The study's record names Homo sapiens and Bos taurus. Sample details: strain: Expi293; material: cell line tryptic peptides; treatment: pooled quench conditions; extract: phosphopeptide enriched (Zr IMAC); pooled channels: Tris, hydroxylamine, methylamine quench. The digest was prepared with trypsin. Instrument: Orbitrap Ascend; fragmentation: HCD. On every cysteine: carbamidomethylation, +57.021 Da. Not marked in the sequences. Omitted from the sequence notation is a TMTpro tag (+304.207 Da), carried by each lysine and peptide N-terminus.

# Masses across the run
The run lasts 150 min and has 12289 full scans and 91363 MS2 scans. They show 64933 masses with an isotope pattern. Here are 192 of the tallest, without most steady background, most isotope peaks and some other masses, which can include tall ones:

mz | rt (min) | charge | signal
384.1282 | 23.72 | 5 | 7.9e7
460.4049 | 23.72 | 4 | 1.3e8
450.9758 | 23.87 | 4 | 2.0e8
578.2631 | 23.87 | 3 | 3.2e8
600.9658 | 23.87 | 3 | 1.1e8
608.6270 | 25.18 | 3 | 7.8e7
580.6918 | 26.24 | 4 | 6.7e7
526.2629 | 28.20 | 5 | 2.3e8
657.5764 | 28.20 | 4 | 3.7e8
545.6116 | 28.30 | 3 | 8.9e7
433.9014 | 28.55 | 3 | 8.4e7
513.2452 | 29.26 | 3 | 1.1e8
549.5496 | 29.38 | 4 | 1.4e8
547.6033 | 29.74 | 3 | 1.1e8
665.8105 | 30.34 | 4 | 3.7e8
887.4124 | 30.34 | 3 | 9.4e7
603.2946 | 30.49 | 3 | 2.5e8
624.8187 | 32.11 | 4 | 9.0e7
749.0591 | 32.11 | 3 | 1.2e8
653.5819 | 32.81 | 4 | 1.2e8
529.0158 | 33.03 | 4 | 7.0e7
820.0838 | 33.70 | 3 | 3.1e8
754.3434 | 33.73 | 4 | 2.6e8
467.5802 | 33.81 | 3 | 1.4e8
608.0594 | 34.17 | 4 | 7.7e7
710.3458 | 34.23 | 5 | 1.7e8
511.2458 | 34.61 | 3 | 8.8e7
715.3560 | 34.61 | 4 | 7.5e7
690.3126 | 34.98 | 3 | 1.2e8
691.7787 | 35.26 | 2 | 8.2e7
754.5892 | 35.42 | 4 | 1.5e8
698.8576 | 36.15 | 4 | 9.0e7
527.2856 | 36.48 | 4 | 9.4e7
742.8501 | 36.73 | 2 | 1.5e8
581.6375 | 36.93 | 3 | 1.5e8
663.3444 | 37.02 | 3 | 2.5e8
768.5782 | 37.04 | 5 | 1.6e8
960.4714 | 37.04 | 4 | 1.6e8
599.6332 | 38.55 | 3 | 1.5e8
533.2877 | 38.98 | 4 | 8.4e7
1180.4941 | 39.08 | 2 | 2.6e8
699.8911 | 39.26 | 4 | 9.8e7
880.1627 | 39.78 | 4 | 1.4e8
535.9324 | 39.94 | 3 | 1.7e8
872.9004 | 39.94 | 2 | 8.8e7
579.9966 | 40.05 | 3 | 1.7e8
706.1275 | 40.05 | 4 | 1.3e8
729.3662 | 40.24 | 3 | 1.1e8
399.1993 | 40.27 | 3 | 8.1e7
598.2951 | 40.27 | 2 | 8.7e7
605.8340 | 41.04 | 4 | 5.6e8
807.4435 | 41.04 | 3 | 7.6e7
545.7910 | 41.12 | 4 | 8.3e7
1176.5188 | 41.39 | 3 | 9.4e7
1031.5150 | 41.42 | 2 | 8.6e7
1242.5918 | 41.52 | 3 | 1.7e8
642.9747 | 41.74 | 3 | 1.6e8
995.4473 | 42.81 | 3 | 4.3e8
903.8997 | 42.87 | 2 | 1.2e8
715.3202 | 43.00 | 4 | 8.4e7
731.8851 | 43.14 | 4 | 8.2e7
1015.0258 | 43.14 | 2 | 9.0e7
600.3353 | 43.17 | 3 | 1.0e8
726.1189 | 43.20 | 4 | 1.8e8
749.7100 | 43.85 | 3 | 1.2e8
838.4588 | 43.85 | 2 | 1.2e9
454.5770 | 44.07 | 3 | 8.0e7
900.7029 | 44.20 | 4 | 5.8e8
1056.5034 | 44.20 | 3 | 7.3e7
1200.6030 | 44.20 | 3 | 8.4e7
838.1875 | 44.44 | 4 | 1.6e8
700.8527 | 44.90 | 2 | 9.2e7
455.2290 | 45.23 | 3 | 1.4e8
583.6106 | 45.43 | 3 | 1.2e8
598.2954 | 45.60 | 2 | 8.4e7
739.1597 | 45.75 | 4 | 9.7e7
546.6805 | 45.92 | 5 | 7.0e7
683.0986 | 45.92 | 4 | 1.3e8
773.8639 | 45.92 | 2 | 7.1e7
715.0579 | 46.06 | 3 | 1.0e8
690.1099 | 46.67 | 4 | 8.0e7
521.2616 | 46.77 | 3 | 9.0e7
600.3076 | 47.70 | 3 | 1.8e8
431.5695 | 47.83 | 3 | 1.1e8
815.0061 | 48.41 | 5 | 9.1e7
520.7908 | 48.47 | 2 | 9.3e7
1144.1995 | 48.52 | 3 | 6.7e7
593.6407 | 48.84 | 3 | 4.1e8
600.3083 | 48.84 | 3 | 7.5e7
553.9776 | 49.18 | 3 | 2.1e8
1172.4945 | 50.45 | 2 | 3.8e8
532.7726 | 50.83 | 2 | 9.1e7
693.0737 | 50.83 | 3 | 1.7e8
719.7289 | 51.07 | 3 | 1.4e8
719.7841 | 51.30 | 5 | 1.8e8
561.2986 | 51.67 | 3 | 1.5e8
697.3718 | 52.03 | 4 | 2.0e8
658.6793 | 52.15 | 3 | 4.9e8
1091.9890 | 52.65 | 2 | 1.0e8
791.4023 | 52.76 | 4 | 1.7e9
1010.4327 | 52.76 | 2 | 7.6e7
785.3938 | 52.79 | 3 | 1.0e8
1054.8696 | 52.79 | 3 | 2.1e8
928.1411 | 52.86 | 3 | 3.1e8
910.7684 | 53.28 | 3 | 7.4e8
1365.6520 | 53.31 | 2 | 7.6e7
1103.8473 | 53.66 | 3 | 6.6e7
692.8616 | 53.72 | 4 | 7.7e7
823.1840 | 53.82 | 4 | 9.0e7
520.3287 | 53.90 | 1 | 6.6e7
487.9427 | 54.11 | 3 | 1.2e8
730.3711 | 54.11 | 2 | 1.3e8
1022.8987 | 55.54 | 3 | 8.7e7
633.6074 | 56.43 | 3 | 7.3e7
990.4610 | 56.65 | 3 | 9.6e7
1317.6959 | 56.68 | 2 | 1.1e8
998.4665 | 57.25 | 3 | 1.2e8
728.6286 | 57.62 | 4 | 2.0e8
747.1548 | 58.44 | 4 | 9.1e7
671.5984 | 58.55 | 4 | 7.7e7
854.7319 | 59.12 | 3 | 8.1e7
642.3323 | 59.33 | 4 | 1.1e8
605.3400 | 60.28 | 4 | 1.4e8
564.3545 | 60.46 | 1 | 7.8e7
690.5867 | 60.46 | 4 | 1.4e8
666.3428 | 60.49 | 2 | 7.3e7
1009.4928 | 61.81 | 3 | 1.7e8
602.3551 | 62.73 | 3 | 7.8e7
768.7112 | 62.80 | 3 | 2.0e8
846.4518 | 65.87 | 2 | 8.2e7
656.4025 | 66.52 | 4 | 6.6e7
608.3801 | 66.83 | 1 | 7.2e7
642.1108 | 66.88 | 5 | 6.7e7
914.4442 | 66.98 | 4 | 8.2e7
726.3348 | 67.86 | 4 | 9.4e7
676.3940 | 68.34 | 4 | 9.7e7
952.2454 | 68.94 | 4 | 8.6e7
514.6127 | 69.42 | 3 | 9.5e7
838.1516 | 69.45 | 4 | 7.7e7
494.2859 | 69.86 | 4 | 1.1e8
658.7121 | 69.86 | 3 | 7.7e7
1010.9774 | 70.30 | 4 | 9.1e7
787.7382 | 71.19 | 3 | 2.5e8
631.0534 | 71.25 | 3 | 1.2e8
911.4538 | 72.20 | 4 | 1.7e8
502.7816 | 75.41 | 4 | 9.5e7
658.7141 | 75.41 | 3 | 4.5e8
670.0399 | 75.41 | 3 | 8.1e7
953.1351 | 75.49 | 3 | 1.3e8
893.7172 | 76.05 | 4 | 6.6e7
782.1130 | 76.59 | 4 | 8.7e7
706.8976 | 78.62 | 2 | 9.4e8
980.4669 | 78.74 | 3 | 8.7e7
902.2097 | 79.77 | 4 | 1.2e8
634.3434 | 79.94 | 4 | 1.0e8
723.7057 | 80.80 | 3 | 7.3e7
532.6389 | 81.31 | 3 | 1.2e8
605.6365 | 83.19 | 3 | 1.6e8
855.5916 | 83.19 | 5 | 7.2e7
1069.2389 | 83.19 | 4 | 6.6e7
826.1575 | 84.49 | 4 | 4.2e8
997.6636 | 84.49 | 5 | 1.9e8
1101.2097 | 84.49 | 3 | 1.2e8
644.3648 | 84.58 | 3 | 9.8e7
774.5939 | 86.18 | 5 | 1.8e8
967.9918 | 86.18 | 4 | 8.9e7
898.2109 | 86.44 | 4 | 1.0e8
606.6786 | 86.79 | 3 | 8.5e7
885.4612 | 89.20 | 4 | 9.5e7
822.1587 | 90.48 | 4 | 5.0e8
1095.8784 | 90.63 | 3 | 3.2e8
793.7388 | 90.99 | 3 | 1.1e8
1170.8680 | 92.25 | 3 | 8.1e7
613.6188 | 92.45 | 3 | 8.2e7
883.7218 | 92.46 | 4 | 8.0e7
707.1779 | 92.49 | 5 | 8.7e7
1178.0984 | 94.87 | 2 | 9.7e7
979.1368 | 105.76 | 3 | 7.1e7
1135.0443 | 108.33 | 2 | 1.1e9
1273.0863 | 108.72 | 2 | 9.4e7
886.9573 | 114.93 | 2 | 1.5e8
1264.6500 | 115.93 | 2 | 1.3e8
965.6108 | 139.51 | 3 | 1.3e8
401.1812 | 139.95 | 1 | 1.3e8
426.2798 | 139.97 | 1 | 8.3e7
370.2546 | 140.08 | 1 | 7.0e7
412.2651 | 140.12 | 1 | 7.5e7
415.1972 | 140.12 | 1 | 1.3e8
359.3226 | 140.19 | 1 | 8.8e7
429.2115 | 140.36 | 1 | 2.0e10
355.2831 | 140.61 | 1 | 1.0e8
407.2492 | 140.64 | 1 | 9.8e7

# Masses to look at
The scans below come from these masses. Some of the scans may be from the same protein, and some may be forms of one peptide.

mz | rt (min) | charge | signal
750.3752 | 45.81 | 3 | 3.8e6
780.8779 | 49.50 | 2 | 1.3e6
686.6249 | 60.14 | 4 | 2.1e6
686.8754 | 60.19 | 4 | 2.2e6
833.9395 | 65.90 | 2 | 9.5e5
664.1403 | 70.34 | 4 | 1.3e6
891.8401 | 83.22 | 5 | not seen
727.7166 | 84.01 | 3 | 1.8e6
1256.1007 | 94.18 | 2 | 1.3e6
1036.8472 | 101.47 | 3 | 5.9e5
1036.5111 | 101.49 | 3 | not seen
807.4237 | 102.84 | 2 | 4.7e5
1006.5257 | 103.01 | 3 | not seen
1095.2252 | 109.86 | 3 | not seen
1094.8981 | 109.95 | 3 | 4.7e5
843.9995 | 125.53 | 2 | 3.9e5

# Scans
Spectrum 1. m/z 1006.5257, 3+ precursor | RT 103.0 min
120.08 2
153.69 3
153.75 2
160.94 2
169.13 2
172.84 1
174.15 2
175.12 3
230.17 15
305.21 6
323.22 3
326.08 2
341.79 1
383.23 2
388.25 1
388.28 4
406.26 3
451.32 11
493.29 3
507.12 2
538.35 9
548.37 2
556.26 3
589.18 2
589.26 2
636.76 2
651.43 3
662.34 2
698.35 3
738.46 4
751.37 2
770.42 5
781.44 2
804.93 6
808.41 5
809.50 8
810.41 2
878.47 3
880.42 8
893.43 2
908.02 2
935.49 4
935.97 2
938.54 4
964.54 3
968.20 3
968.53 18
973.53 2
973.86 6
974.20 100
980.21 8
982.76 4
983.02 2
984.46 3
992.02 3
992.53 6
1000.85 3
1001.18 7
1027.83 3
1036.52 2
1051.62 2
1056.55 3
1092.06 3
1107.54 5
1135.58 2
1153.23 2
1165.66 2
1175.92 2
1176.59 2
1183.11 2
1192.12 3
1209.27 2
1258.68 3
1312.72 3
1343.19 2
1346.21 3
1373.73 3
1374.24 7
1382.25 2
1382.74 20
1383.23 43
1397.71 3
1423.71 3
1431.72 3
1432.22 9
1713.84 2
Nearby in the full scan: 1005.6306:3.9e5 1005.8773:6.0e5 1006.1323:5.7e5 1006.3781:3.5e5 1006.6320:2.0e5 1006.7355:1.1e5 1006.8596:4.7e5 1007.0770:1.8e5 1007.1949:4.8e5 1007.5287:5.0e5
Labelled peaks: no assignments
Ranking: not identified

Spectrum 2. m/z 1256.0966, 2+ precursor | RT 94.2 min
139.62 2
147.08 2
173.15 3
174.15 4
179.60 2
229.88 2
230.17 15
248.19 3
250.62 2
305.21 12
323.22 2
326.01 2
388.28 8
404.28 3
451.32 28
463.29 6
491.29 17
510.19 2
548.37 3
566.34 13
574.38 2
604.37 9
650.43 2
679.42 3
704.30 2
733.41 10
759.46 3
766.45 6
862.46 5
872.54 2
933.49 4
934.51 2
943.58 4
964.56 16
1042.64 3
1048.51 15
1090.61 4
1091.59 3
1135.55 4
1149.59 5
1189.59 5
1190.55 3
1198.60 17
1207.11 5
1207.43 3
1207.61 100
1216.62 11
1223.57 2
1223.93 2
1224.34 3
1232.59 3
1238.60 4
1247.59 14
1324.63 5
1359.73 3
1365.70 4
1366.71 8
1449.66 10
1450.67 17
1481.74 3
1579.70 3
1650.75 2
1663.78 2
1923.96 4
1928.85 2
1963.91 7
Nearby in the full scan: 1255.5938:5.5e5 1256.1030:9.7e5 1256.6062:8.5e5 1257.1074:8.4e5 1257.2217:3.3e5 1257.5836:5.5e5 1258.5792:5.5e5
Labelled peaks: y1 451.32, y2 566.34, y3 679.42, y4 766.45, y6 964.56, b1 491.29, b2 604.37, b3 733.41, b4 862.46, b5 933.49, b6 1048.51, b7 1135.55, y11-H3PO4 1365.70, b11-H3PO4 1449.66, a1 463.29, parent-H3PO4 2+ 1207.11, whole tag 305.21, b11-H3PO4 isotope 1450.67
Ranking:
1. WLEEADSSTGS(ph)PTSIDK (confidence 90%)
2. WLEEADSS(ph)TGSPTSIDK (confidence 5%)
Protein: POU domain, class 3, transcription factor 3 (POU3F3, P20264) (or a close relative)

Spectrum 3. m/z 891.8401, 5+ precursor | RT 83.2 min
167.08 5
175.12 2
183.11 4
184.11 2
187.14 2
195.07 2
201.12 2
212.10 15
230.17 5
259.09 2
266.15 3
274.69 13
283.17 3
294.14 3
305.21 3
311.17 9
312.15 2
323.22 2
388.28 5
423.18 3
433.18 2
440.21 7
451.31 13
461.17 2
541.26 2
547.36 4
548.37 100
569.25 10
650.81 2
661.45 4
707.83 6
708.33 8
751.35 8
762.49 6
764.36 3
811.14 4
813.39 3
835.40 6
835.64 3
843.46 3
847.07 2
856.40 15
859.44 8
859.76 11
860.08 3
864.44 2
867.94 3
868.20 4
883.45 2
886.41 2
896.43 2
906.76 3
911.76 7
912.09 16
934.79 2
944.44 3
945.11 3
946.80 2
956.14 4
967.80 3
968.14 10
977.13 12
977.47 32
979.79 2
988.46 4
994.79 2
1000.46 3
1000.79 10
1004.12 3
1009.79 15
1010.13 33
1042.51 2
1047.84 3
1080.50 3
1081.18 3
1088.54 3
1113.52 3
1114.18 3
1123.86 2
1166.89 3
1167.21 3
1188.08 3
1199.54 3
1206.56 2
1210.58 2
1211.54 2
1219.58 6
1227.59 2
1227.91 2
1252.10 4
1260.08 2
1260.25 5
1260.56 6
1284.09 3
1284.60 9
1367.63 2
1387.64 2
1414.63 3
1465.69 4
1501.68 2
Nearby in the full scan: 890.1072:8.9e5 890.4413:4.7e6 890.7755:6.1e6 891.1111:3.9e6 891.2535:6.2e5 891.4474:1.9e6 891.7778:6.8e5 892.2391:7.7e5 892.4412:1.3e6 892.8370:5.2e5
Labelled peaks: y1 451.31, y8 1284.60, y9 2+ 708.33, b8 1088.54, whole tag 305.21
Ranking:
1. QGHGTESSGSGLFALCTLDGTLKLMEEMEEADK selected as M+1 (confidence 40%)
2. Q(deam)GHGTESSGSGLFALCTLDGTLKLMEEMEEADK (confidence 20%)
Protein: KICSTOR complex protein ITFG2 (ITFG2, Q969R8), if the peptide is right

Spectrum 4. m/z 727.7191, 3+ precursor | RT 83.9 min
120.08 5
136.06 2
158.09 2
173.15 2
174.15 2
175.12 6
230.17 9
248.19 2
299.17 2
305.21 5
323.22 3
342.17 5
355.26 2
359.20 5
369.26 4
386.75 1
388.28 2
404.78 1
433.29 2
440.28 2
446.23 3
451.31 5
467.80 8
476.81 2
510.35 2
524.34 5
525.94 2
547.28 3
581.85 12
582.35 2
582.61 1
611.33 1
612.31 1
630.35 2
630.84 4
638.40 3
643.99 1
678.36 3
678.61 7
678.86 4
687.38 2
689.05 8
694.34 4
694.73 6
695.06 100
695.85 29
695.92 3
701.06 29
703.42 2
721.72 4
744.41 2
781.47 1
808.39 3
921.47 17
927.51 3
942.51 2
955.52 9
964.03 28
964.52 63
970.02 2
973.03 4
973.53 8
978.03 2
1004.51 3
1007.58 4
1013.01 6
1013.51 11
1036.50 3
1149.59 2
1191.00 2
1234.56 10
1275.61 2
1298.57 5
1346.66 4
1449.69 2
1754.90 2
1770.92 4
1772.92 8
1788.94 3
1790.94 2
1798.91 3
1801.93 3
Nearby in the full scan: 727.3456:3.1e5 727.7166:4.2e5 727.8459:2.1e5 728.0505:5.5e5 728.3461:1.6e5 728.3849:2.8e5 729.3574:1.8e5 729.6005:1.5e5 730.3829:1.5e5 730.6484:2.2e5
Labelled peaks: y1 175.12, y3 359.20, y4 446.23, y5 547.28, y6 694.34, y7 808.39, y8 921.47, y9 1036.50, y10 1149.59, b1 2+ 369.26, b2 2+ 404.78, b3 2+ 433.29, b6 2+ 630.84, b7 2+ 687.38, b8 2+ 744.41, y1-NH3 158.09, y3-NH3 342.17, y11-H2O 1298.57, y12-H3PO4 1275.61, y13-H3PO4 1346.66, b4-H3PO4 2+ 467.80, b5-H3PO4 2+ 524.34, b6-H3PO4 2+ 581.85, b7-H3PO4 2+ 638.40, parent-H3PO4 3+ 695.06, parent-H2O 3+ 721.72, F immonium 120.08, whole tag 305.21
Ranking:
1. KAGS(ph)LDLNFTSPSR (confidence 99%)
Protein: E3 ubiquitin-protein ligase SH3RF3 (SH3RF3, Q8TEJ3)

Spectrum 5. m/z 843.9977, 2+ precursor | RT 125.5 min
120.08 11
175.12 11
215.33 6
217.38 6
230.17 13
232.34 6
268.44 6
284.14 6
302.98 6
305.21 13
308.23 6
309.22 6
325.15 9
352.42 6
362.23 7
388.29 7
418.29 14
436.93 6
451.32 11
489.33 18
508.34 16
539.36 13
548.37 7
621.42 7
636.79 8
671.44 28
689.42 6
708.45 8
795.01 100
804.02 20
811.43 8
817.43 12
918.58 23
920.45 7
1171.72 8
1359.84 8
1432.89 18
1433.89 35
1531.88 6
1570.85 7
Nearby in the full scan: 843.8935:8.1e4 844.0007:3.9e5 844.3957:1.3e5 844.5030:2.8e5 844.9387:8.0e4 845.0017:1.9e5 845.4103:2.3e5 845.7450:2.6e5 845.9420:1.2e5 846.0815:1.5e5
Labelled peaks: y1 451.32, y2 508.34, y3 621.42, y4 708.45, y6 918.58, b1 418.29, b2 489.33, y9-H3PO4 1171.72, b4-H3PO4 671.44, parent-H3PO4 2+ 795.01, whole tag 305.21
Ranking:
1. LALS(ph)PLSLGK (confidence 99%)
Protein: Centromere protein F (CENPF, P49454)

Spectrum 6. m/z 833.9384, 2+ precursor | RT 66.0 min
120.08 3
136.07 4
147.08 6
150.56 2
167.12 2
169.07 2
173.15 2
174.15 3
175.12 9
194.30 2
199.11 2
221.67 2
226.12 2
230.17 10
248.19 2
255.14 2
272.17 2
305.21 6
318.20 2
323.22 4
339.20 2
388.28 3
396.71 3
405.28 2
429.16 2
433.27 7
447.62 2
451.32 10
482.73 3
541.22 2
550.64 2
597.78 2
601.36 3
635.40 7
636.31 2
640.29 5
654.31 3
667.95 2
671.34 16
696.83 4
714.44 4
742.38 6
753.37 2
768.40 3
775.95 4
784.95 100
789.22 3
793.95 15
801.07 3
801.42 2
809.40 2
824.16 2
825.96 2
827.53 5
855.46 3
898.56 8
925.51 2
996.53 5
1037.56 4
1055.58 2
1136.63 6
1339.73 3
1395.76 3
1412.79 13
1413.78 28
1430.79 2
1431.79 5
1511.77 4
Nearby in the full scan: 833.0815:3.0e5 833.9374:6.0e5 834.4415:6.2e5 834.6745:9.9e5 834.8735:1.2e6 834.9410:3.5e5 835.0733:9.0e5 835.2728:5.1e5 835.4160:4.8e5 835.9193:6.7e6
Labelled peaks: y1 175.12, y6 671.34, y7 742.38, y8 855.46, b1 433.27, b5 925.51, b6 996.53, y6-NH3 654.31, y10-H3PO4 1037.56, y11-H3PO4 1136.63, b3-H3PO4 601.36, b4-H3PO4 714.44, b5-H3PO4 827.53, b6-H3PO4 898.56, a1 405.28, parent-H3PO4 2+ 784.95, int PQ 226.12, whole tag 305.21
Ranking:
1. QVS(ph)LIAPPQSSR (confidence 99%)
Protein: Isoform 6 of Zinc finger protein 64 (ZFP64, Q9NTW7-4) (or a close relative)

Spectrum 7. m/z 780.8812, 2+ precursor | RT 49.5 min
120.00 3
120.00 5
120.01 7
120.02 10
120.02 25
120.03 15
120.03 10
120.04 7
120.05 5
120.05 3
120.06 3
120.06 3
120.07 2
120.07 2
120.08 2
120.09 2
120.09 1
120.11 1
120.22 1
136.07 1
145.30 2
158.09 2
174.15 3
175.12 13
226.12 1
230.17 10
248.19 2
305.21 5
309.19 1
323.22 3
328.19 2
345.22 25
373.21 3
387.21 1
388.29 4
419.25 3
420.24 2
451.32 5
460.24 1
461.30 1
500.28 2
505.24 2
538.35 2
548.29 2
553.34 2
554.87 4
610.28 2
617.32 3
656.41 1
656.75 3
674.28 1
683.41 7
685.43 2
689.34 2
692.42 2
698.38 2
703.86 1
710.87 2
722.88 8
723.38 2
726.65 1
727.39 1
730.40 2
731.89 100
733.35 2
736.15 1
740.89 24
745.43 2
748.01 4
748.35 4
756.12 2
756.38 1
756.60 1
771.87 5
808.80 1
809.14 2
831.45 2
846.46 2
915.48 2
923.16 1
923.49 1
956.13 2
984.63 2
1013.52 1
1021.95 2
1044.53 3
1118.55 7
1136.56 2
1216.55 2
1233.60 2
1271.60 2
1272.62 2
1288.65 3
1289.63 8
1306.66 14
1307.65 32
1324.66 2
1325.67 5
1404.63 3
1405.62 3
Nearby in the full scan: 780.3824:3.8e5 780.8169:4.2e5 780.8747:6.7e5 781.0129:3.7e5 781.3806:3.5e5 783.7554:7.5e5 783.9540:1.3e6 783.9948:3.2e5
Labelled peaks: y1 175.12, y3 345.22, y4 460.24, y8 846.46, b1 419.25, b2 548.29, y1-NH3 158.09, y3-NH3 328.19, y9-H3PO4 915.48, y10-H3PO4 1044.53, b3-H3PO4 617.32, b4-H3PO4 730.40, b5-H3PO4 831.45, b8-H3PO4 1118.55, b10-H3PO4 1288.65, parent-H3PO4 2+ 731.89, parent-H2O 2+ 771.87, whole tag 305.21
Ranking:
1. NES(ph)LTATDGLR (confidence 98%)
Protein: SH3 and PX domain-containing protein 2A (SH3PXD2A, Q5TCZ1)

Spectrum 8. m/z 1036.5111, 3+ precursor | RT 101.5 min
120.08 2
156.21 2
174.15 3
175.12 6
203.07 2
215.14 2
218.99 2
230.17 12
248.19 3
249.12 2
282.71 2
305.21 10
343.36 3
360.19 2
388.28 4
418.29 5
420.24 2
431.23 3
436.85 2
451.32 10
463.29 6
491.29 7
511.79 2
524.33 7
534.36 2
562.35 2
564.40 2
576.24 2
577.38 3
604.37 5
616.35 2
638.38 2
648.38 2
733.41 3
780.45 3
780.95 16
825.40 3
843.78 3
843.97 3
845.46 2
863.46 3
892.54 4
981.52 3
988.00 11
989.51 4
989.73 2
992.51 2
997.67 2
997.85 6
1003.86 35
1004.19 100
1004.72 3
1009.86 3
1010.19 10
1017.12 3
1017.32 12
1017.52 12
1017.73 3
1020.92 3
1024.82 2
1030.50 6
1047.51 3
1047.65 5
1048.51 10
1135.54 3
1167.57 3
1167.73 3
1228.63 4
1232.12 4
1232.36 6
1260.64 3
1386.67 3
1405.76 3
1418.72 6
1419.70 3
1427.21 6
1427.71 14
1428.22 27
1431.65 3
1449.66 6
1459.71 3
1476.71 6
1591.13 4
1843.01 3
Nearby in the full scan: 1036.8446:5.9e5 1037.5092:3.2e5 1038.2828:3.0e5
Against scan 2, this peptide measures about 596.33 Da heavier. The peaks in common include that scan's b1, b2, b3, b6 and b7. Moved by the same mass: scan 2's y1 to 1047.65 (y7 here).
Labelled peaks: y1 175.12, y3 360.19, y4 431.23, y7 1047.65, y7 2+ 524.33, y9 2+ 638.38, y12 2+ 780.95, y17 2+ 1030.50, b1 491.29, b2 604.37, b3 733.41, b6 1048.51, b7 1135.54, y14-H3PO4 2+ 843.97, y17-H3PO4 2+ 981.52, b11-H3PO4 1449.66, a1 463.29, parent-H3PO4 3+ 1003.86, whole tag 305.21, parent-H3PO4 3+ isotope 1004.19
Ranking:
1. WLEEADSSTGS(ph)PTSIDKIAAQGR (confidence 95%)
Protein: POU domain, class 3, transcription factor 3 (POU3F3, P20264) (or a close relative)

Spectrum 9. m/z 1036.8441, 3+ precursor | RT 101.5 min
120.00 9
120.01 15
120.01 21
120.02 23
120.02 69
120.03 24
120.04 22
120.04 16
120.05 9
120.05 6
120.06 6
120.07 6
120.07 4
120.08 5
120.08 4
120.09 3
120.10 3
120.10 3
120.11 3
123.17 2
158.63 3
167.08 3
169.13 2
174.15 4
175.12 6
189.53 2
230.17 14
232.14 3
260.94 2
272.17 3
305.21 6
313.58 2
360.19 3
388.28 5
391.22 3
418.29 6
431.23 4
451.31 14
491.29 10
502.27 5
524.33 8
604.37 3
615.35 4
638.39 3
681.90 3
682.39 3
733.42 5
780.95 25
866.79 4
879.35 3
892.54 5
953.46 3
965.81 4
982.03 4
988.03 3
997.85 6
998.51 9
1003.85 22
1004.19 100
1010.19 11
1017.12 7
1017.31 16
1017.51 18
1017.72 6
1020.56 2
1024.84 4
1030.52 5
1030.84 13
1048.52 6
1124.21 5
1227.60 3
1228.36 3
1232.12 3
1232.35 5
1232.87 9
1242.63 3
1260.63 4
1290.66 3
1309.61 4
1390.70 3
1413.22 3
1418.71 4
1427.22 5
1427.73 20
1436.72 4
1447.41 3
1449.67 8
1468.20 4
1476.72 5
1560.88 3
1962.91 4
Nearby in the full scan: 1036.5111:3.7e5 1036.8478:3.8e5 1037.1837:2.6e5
Labelled peaks: y1 175.12, y2 232.14, y3 360.19, y4 431.23, y5 502.27, y6 615.35, y7 2+ 524.33, y9 2+ 638.39, y10 2+ 681.90, y12 1560.88, y12 2+ 780.95, y17 2+ 1030.52, b1 491.29, b2 604.37, b3 733.42, b6 1048.52, b11-H3PO4 1449.67, b16-H3PO4 1962.91, parent-H3PO4 3+ 1003.85, parent-NH3 3+ 1030.84, whole tag 305.21, parent-H3PO4 3+ isotope 1004.19
Ranking:
1. WLEEADSSTGS(ph)PTSIDKIAAQGR selected as M+1 (confidence 60%)
2. WLEEADS(ph)STGSPTSIDKIAAQGR selected as M+1 (confidence 15%)
3. WLEEADSS(ph)TGSPTSIDKIAAQGR selected as M+1 (confidence 15%)
4. WLEEADSST(ph)GSPTSIDKIAAQGR selected as M+1 (confidence 5%)
Protein: POU domain, class 3, transcription factor 3 (POU3F3, P20264) (or a close relative)

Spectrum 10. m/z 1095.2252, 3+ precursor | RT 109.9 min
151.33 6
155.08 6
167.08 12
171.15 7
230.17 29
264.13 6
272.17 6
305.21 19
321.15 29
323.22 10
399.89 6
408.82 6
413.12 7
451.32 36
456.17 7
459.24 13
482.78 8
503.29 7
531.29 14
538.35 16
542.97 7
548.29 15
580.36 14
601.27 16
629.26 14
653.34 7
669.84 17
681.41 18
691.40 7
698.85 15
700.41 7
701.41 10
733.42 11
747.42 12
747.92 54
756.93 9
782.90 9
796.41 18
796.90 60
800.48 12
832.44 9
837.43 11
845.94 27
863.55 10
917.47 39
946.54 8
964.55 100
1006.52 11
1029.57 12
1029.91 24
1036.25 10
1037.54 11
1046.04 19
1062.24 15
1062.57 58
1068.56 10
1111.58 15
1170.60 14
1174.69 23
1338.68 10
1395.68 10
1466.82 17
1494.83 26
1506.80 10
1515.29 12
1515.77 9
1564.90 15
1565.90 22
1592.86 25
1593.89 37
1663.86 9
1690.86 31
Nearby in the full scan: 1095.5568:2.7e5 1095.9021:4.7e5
Labelled peaks: y1 451.32, y2 580.36, y3 681.41, y6 964.55, y6 2+ 482.78, y8 1174.69, y12 2+ 796.90, y17 2+ 1029.57, b2 548.29, b9 1338.68, b9 2+ 669.84, b10 1395.68, b12 2+ 796.41, b13 1690.86, b13 2+ 845.94, y6-H2O 946.54, y12-H3PO4 1494.83, y12-H3PO4 2+ 747.92, y13-H3PO4 1593.89, b6-H3PO4 917.47, b6-H3PO4 2+ 459.24, b12-H3PO4 2+ 747.42, b13-NH3 2+ 837.43, parent-H3PO4 3+ 1062.24, int GP 155.08, int PGPS(ph)PI 629.26, whole tag 305.21, parent-H3PO4 3+ isotope 1062.57
Ranking:
1. QDSRGS(ph)PLLGPVVPGPS(ph)PIPSVTEK selected as M+1 (confidence 90%)
2. QDS(ph)RGSPLLGPVVPGPS(ph)PIPSVTEK selected as M+1 (confidence 10%)
Protein: Centromere protein F (CENPF, P49454)

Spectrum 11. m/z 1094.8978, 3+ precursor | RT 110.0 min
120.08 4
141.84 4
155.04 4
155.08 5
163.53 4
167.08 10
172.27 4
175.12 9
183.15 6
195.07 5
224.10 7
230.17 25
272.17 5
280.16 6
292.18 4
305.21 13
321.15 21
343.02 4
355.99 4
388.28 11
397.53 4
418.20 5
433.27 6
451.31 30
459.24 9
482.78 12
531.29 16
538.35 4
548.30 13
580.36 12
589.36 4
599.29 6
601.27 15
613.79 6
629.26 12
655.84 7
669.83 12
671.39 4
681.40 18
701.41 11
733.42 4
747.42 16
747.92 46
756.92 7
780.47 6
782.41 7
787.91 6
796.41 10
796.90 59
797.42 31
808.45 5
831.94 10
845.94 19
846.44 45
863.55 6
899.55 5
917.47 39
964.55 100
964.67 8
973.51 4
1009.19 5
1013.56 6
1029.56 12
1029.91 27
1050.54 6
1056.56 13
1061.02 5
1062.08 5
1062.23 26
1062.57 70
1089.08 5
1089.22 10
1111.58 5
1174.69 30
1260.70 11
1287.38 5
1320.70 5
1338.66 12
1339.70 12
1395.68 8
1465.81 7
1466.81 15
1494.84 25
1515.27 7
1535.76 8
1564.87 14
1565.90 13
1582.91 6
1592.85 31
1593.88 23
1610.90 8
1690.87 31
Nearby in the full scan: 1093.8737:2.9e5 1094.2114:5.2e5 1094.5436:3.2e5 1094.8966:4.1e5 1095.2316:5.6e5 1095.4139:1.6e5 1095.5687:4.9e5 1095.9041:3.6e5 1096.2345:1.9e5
Labelled peaks: y1 451.31, y2 580.36, y3 681.40, y4 780.47, y6 964.55, y6 2+ 482.78, y8 1174.69, y12 2+ 796.90, y13 2+ 846.44, y17 2+ 1029.56, b1 433.27, b2 548.30, b9 1338.66, b9 2+ 669.83, b10 1395.68, b12 2+ 796.41, b13 1690.87, b13 2+ 845.94, y12-H3PO4 1494.84, y12-H3PO4 2+ 747.92, b6-H3PO4 917.47, b6-H3PO4 2+ 459.24, b12-H3PO4 2+ 747.42, parent-H3PO4 3+ 1062.23, parent-NH3 3+ 1089.22, int GP 155.08, int PGPS(ph)PI 629.26, whole tag 305.21, parent-H3PO4 3+ isotope 1062.57
Ranking:
1. QDSRGS(ph)PLLGPVVPGPS(ph)PIPSVTEK (confidence 90%)
2. QDS(ph)RGSPLLGPVVPGPS(ph)PIPSVTEK (confidence 10%)
Protein: Centromere protein F (CENPF, P49454)

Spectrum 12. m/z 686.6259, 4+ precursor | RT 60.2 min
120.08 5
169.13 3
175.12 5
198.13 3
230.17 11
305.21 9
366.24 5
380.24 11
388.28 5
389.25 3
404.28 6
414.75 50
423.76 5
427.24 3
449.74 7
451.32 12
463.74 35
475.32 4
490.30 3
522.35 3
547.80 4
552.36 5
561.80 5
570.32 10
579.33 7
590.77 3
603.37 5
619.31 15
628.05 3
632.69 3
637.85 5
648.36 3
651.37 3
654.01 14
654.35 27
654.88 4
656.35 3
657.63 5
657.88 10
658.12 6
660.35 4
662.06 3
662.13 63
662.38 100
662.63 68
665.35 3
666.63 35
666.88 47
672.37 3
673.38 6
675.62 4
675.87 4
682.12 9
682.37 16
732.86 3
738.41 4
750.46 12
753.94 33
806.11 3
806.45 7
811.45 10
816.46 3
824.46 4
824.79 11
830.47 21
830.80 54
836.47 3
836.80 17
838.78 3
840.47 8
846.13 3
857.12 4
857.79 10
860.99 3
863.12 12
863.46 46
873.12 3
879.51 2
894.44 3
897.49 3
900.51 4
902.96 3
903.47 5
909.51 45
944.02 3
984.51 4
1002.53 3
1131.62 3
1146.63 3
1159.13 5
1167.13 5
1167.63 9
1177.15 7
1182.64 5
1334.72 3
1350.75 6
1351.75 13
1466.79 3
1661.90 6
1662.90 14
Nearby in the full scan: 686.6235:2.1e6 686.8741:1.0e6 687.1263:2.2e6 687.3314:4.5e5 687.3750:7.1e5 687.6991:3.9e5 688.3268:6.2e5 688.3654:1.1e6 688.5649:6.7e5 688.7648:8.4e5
Labelled peaks: y1 451.32, y2 552.36, y4 750.46, y5 879.51, y11 2+ 753.94, y12 2+ 811.45, y13 2+ 860.99, y14 2+ 909.51, b1 404.28, b2 475.32, b3 603.37, b4 2+ 380.24, b5 2+ 463.74, b7 2+ 561.80, b8 2+ 619.31, b15 3+ 665.35, y14-H2O 2+ 900.51, y15-H3PO4 2+ 944.02, b5-H3PO4 2+ 414.75, b8-H3PO4 2+ 570.32, b11-H2O 2+ 732.86, parent-H3PO4 4+ 662.13, parent-H2O 4+ 682.12, parent-NH3 4+ 682.37, whole tag 305.21, parent-H3PO4 4+ isotope 662.38, parent-H3PO4 4+ 2nd isotope 662.63
Ranking:
1. VAQRS(ph)PVDSGTILREPTTK (confidence 99%)
Protein: Centromere protein F (CENPF, P49454)

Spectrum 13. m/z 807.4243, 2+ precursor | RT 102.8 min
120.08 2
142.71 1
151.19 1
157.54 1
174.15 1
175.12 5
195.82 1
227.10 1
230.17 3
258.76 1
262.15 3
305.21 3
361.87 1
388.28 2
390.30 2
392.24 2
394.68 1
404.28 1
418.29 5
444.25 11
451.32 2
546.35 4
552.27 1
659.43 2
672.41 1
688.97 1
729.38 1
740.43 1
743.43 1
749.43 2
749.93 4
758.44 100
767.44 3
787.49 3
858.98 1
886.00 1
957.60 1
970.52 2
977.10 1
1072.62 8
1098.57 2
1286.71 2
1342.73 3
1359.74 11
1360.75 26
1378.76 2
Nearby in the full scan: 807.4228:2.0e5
Labelled peaks: y1 175.12, y2 262.15, b1 418.29, b2 546.35, b3 659.43, b4 787.49, b6 957.60, b7 1072.62, y4-H3PO4 444.25, y7-H3PO4 729.38, y9-H3PO4 970.52, y10-H3PO4 1098.57, a1 390.30, parent-H3PO4 2+ 758.44, whole tag 305.21
Ranking:
1. LQLQGLDLS(ph)SR (confidence 95%)
2. LQLQGLDLSS(ph)R (confidence 5%)
Protein: Centromere protein F (CENPF, P49454)

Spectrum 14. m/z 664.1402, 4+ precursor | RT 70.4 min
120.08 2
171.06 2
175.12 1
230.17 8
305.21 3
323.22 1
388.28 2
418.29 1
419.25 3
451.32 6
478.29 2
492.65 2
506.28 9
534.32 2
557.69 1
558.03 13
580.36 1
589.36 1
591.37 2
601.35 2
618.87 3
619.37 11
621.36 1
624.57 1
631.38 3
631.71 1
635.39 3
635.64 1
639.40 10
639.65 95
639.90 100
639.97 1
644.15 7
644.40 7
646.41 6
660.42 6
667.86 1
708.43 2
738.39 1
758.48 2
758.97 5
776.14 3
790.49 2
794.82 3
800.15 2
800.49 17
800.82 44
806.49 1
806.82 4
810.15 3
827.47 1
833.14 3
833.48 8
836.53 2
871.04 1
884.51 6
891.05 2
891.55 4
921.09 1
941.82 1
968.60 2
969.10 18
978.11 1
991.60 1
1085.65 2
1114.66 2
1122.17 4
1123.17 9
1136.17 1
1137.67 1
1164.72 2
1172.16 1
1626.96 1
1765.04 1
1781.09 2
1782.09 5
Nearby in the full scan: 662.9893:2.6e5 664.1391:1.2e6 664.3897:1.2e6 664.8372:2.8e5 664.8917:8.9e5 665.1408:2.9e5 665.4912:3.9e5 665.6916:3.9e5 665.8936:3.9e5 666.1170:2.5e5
Labelled peaks: y1 451.32, y2 580.36, y4 790.49, y6 2+ 660.42, y7 3+ 492.65, y9 2+ 836.53, y9 3+ 558.03, b1 419.25, b2 506.28, b3 619.37, b9 2+ 667.86, y10-H3PO4 2+ 871.04, y12-H3PO4 2+ 969.10, b3-H2O 601.35, b6-H3PO4 884.51, b9-H3PO4 2+ 618.87, a2 478.29, a3 591.37, parent-H3PO4 4+ 639.65, whole tag 305.21, parent-H3PO4 4+ isotope 639.90
Ranking:
1. NSIPVS(ph)PVRPKPIEK (confidence 99%)
Protein: SH3 and PX domain-containing protein 2A (SH3PXD2A, Q5TCZ1)

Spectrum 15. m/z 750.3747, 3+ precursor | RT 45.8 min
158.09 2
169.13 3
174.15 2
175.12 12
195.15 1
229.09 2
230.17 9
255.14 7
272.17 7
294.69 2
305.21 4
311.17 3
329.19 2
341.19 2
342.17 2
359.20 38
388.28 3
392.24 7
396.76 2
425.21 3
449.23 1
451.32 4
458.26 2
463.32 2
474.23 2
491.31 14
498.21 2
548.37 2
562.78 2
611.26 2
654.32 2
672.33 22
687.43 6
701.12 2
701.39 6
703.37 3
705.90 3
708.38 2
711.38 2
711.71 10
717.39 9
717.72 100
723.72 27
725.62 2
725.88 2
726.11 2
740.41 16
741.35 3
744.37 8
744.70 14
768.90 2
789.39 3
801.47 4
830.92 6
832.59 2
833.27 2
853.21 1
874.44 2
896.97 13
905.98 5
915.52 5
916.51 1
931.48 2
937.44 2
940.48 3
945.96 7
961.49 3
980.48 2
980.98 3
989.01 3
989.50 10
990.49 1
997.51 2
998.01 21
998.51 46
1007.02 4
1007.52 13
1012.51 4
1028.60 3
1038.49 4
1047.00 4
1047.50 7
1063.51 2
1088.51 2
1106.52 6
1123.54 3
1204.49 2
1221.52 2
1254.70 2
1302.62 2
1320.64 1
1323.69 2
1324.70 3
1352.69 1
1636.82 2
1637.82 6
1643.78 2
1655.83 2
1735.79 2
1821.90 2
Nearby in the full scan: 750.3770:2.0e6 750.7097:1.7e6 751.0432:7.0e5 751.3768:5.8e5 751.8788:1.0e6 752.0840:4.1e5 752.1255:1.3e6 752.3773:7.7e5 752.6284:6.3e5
Labelled peaks: y1 175.12, y2 272.17, y3 359.20, y4 474.23, y6 672.33, y8 2+ 498.21, y10 1221.52, y10 2+ 611.26, b1 392.24, b2 491.31, b4 687.43, b5 801.47, b6 915.52, b7 1028.60, b9 1254.70, b10 2+ 705.90, b11 2+ 789.39, b14 2+ 945.96, y1-NH3 158.09, y2-NH3 255.14, y3-H2O 341.19, y3-NH3 342.17, y6-H2O 654.32, y7-H3PO4 741.35, y8-H3PO4 2+ 449.23, y10-H3PO4 1123.54, y10-NH3 1204.49, y15-H3PO4 2+ 830.92, b11-H3PO4 2+ 740.41, b14-H3PO4 2+ 896.97, b14-NH3 2+ 937.44, b15-H3PO4 2+ 940.48, b15-H2O 2+ 980.48, b16-H3PO4 2+ 989.01, a2 463.32, parent-H3PO4 3+ 717.72, parent-H2O 3+ 744.37, parent-NH3 3+ 744.70, int NN 229.09, int PVN 311.17, int PVNN 425.21, whole tag 305.21, b15-H2O 2+ isotope 980.98
Ranking:
1. SVPVNNLPERS(ph)PTDSPR (confidence 99%)
Protein: Centromere protein F (CENPF, P49454)

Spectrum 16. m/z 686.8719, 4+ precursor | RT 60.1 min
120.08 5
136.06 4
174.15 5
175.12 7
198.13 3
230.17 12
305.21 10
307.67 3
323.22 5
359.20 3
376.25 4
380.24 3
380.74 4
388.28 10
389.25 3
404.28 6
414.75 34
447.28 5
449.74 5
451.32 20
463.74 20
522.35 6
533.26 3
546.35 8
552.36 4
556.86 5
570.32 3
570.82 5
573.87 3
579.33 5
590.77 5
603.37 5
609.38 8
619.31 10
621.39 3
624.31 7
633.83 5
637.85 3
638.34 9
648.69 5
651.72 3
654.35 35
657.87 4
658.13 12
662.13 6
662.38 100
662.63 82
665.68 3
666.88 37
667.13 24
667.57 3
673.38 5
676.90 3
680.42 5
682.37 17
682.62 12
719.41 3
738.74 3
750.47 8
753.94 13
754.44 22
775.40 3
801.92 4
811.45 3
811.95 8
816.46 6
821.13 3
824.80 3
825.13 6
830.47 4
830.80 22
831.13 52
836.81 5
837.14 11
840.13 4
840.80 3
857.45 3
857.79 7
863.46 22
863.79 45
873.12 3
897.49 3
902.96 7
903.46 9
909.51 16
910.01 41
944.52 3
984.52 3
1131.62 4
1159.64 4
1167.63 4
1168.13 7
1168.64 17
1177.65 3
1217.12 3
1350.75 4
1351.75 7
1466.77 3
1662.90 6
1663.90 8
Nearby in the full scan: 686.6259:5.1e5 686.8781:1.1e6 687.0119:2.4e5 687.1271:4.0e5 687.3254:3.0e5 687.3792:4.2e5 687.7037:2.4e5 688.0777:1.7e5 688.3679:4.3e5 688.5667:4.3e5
Labelled peaks: y1 451.32, y2 552.36, y4 750.47, y11 2+ 753.94, y12 2+ 811.45, y14 2+ 909.51, b1 404.28, b3 603.37, b4 2+ 380.24, b5 2+ 463.74, b8 2+ 619.31, b5-H3PO4 2+ 414.75, b8-H3PO4 2+ 570.32, parent-H3PO4 4+ 662.13, parent-NH3 4+ 682.37, whole tag 305.21, b4 2+ isotope 380.74, b8-H3PO4 2+ isotope 570.82, parent-H3PO4 4+ isotope 662.38, parent-H3PO4 4+ 2nd isotope 662.63, parent-NH3 4+ isotope 682.62, y11 2+ isotope 754.44, y12 2+ isotope 811.95, y14 2+ isotope 910.01
Ranking:
1. VAQRS(ph)PVDSGTILREPTTK selected as M+1 (confidence 99%)
Protein: Centromere protein F (CENPF, P49454)

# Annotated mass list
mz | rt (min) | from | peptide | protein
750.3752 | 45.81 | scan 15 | SVPVNNLPERS(ph)PTDSPR | CENPF
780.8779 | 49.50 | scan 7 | NES(ph)LTATDGLR | SH3PXD2A
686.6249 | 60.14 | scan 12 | VAQRS(ph)PVDSGTILREPTTK | CENPF
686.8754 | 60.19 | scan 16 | VAQRS(ph)PVDSGTILREPTTK selected as M+1 | CENPF
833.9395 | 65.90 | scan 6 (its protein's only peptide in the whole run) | QVS(ph)LIAPPQSSR | ZFP64 (or a close relative) (rests on one peptide)
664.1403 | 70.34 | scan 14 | NSIPVS(ph)PVRPKPIEK | SH3PXD2A
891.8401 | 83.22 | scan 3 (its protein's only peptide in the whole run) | QGHGTESSGSGLFALCTLDGTLKLMEEMEEADK selected as M+1 (only a guess) | ITFG2, if the peptide is right (rests on one peptide)
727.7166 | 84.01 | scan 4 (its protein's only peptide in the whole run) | KAGS(ph)LDLNFTSPSR | SH3RF3 (rests on one peptide)
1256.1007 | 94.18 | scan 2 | WLEEADSSTGS(ph)PTSIDK (site uncertain) | POU3F3 (or a close relative)
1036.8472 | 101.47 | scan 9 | WLEEADSSTGS(ph)PTSIDKIAAQGR selected as M+1 (site uncertain) | POU3F3 (or a close relative)
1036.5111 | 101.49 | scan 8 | WLEEADSSTGS(ph)PTSIDKIAAQGR | POU3F3 (or a close relative)
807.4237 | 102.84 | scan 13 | LQLQGLDLS(ph)SR (site uncertain) | CENPF
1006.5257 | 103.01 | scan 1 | unknown | -
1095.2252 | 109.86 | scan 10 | QDSRGS(ph)PLLGPVVPGPS(ph)PIPSVTEK selected as M+1 (site uncertain) | CENPF
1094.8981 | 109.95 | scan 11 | QDSRGS(ph)PLLGPVVPGPS(ph)PIPSVTEK (site uncertain) | CENPF
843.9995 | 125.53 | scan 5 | LALS(ph)PLSLGK | CENPF

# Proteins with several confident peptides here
- Scans 2, 8 and 9: 2 peptides of POU domain, class 3, transcription factor 3 (POU3F3, P20264). These scans cover residues 383-405 of its 500 residues. Each could also come from a close relative.
- Scans 5, 10, 11, 12, 13, 15 and 16: 5 peptides of Centromere protein F (CENPF, P49454). These scans cover residues 1643-1653, 2895-2919, 3020-3029 and 3050-3085 of its 3114 residues.
- Scans 7 and 14: 2 peptides of SH3 and PX domain-containing protein 2A (SH3PXD2A, Q5TCZ1). These scans cover residues 1000-1010 and 1051-1065 of its 1133 residues.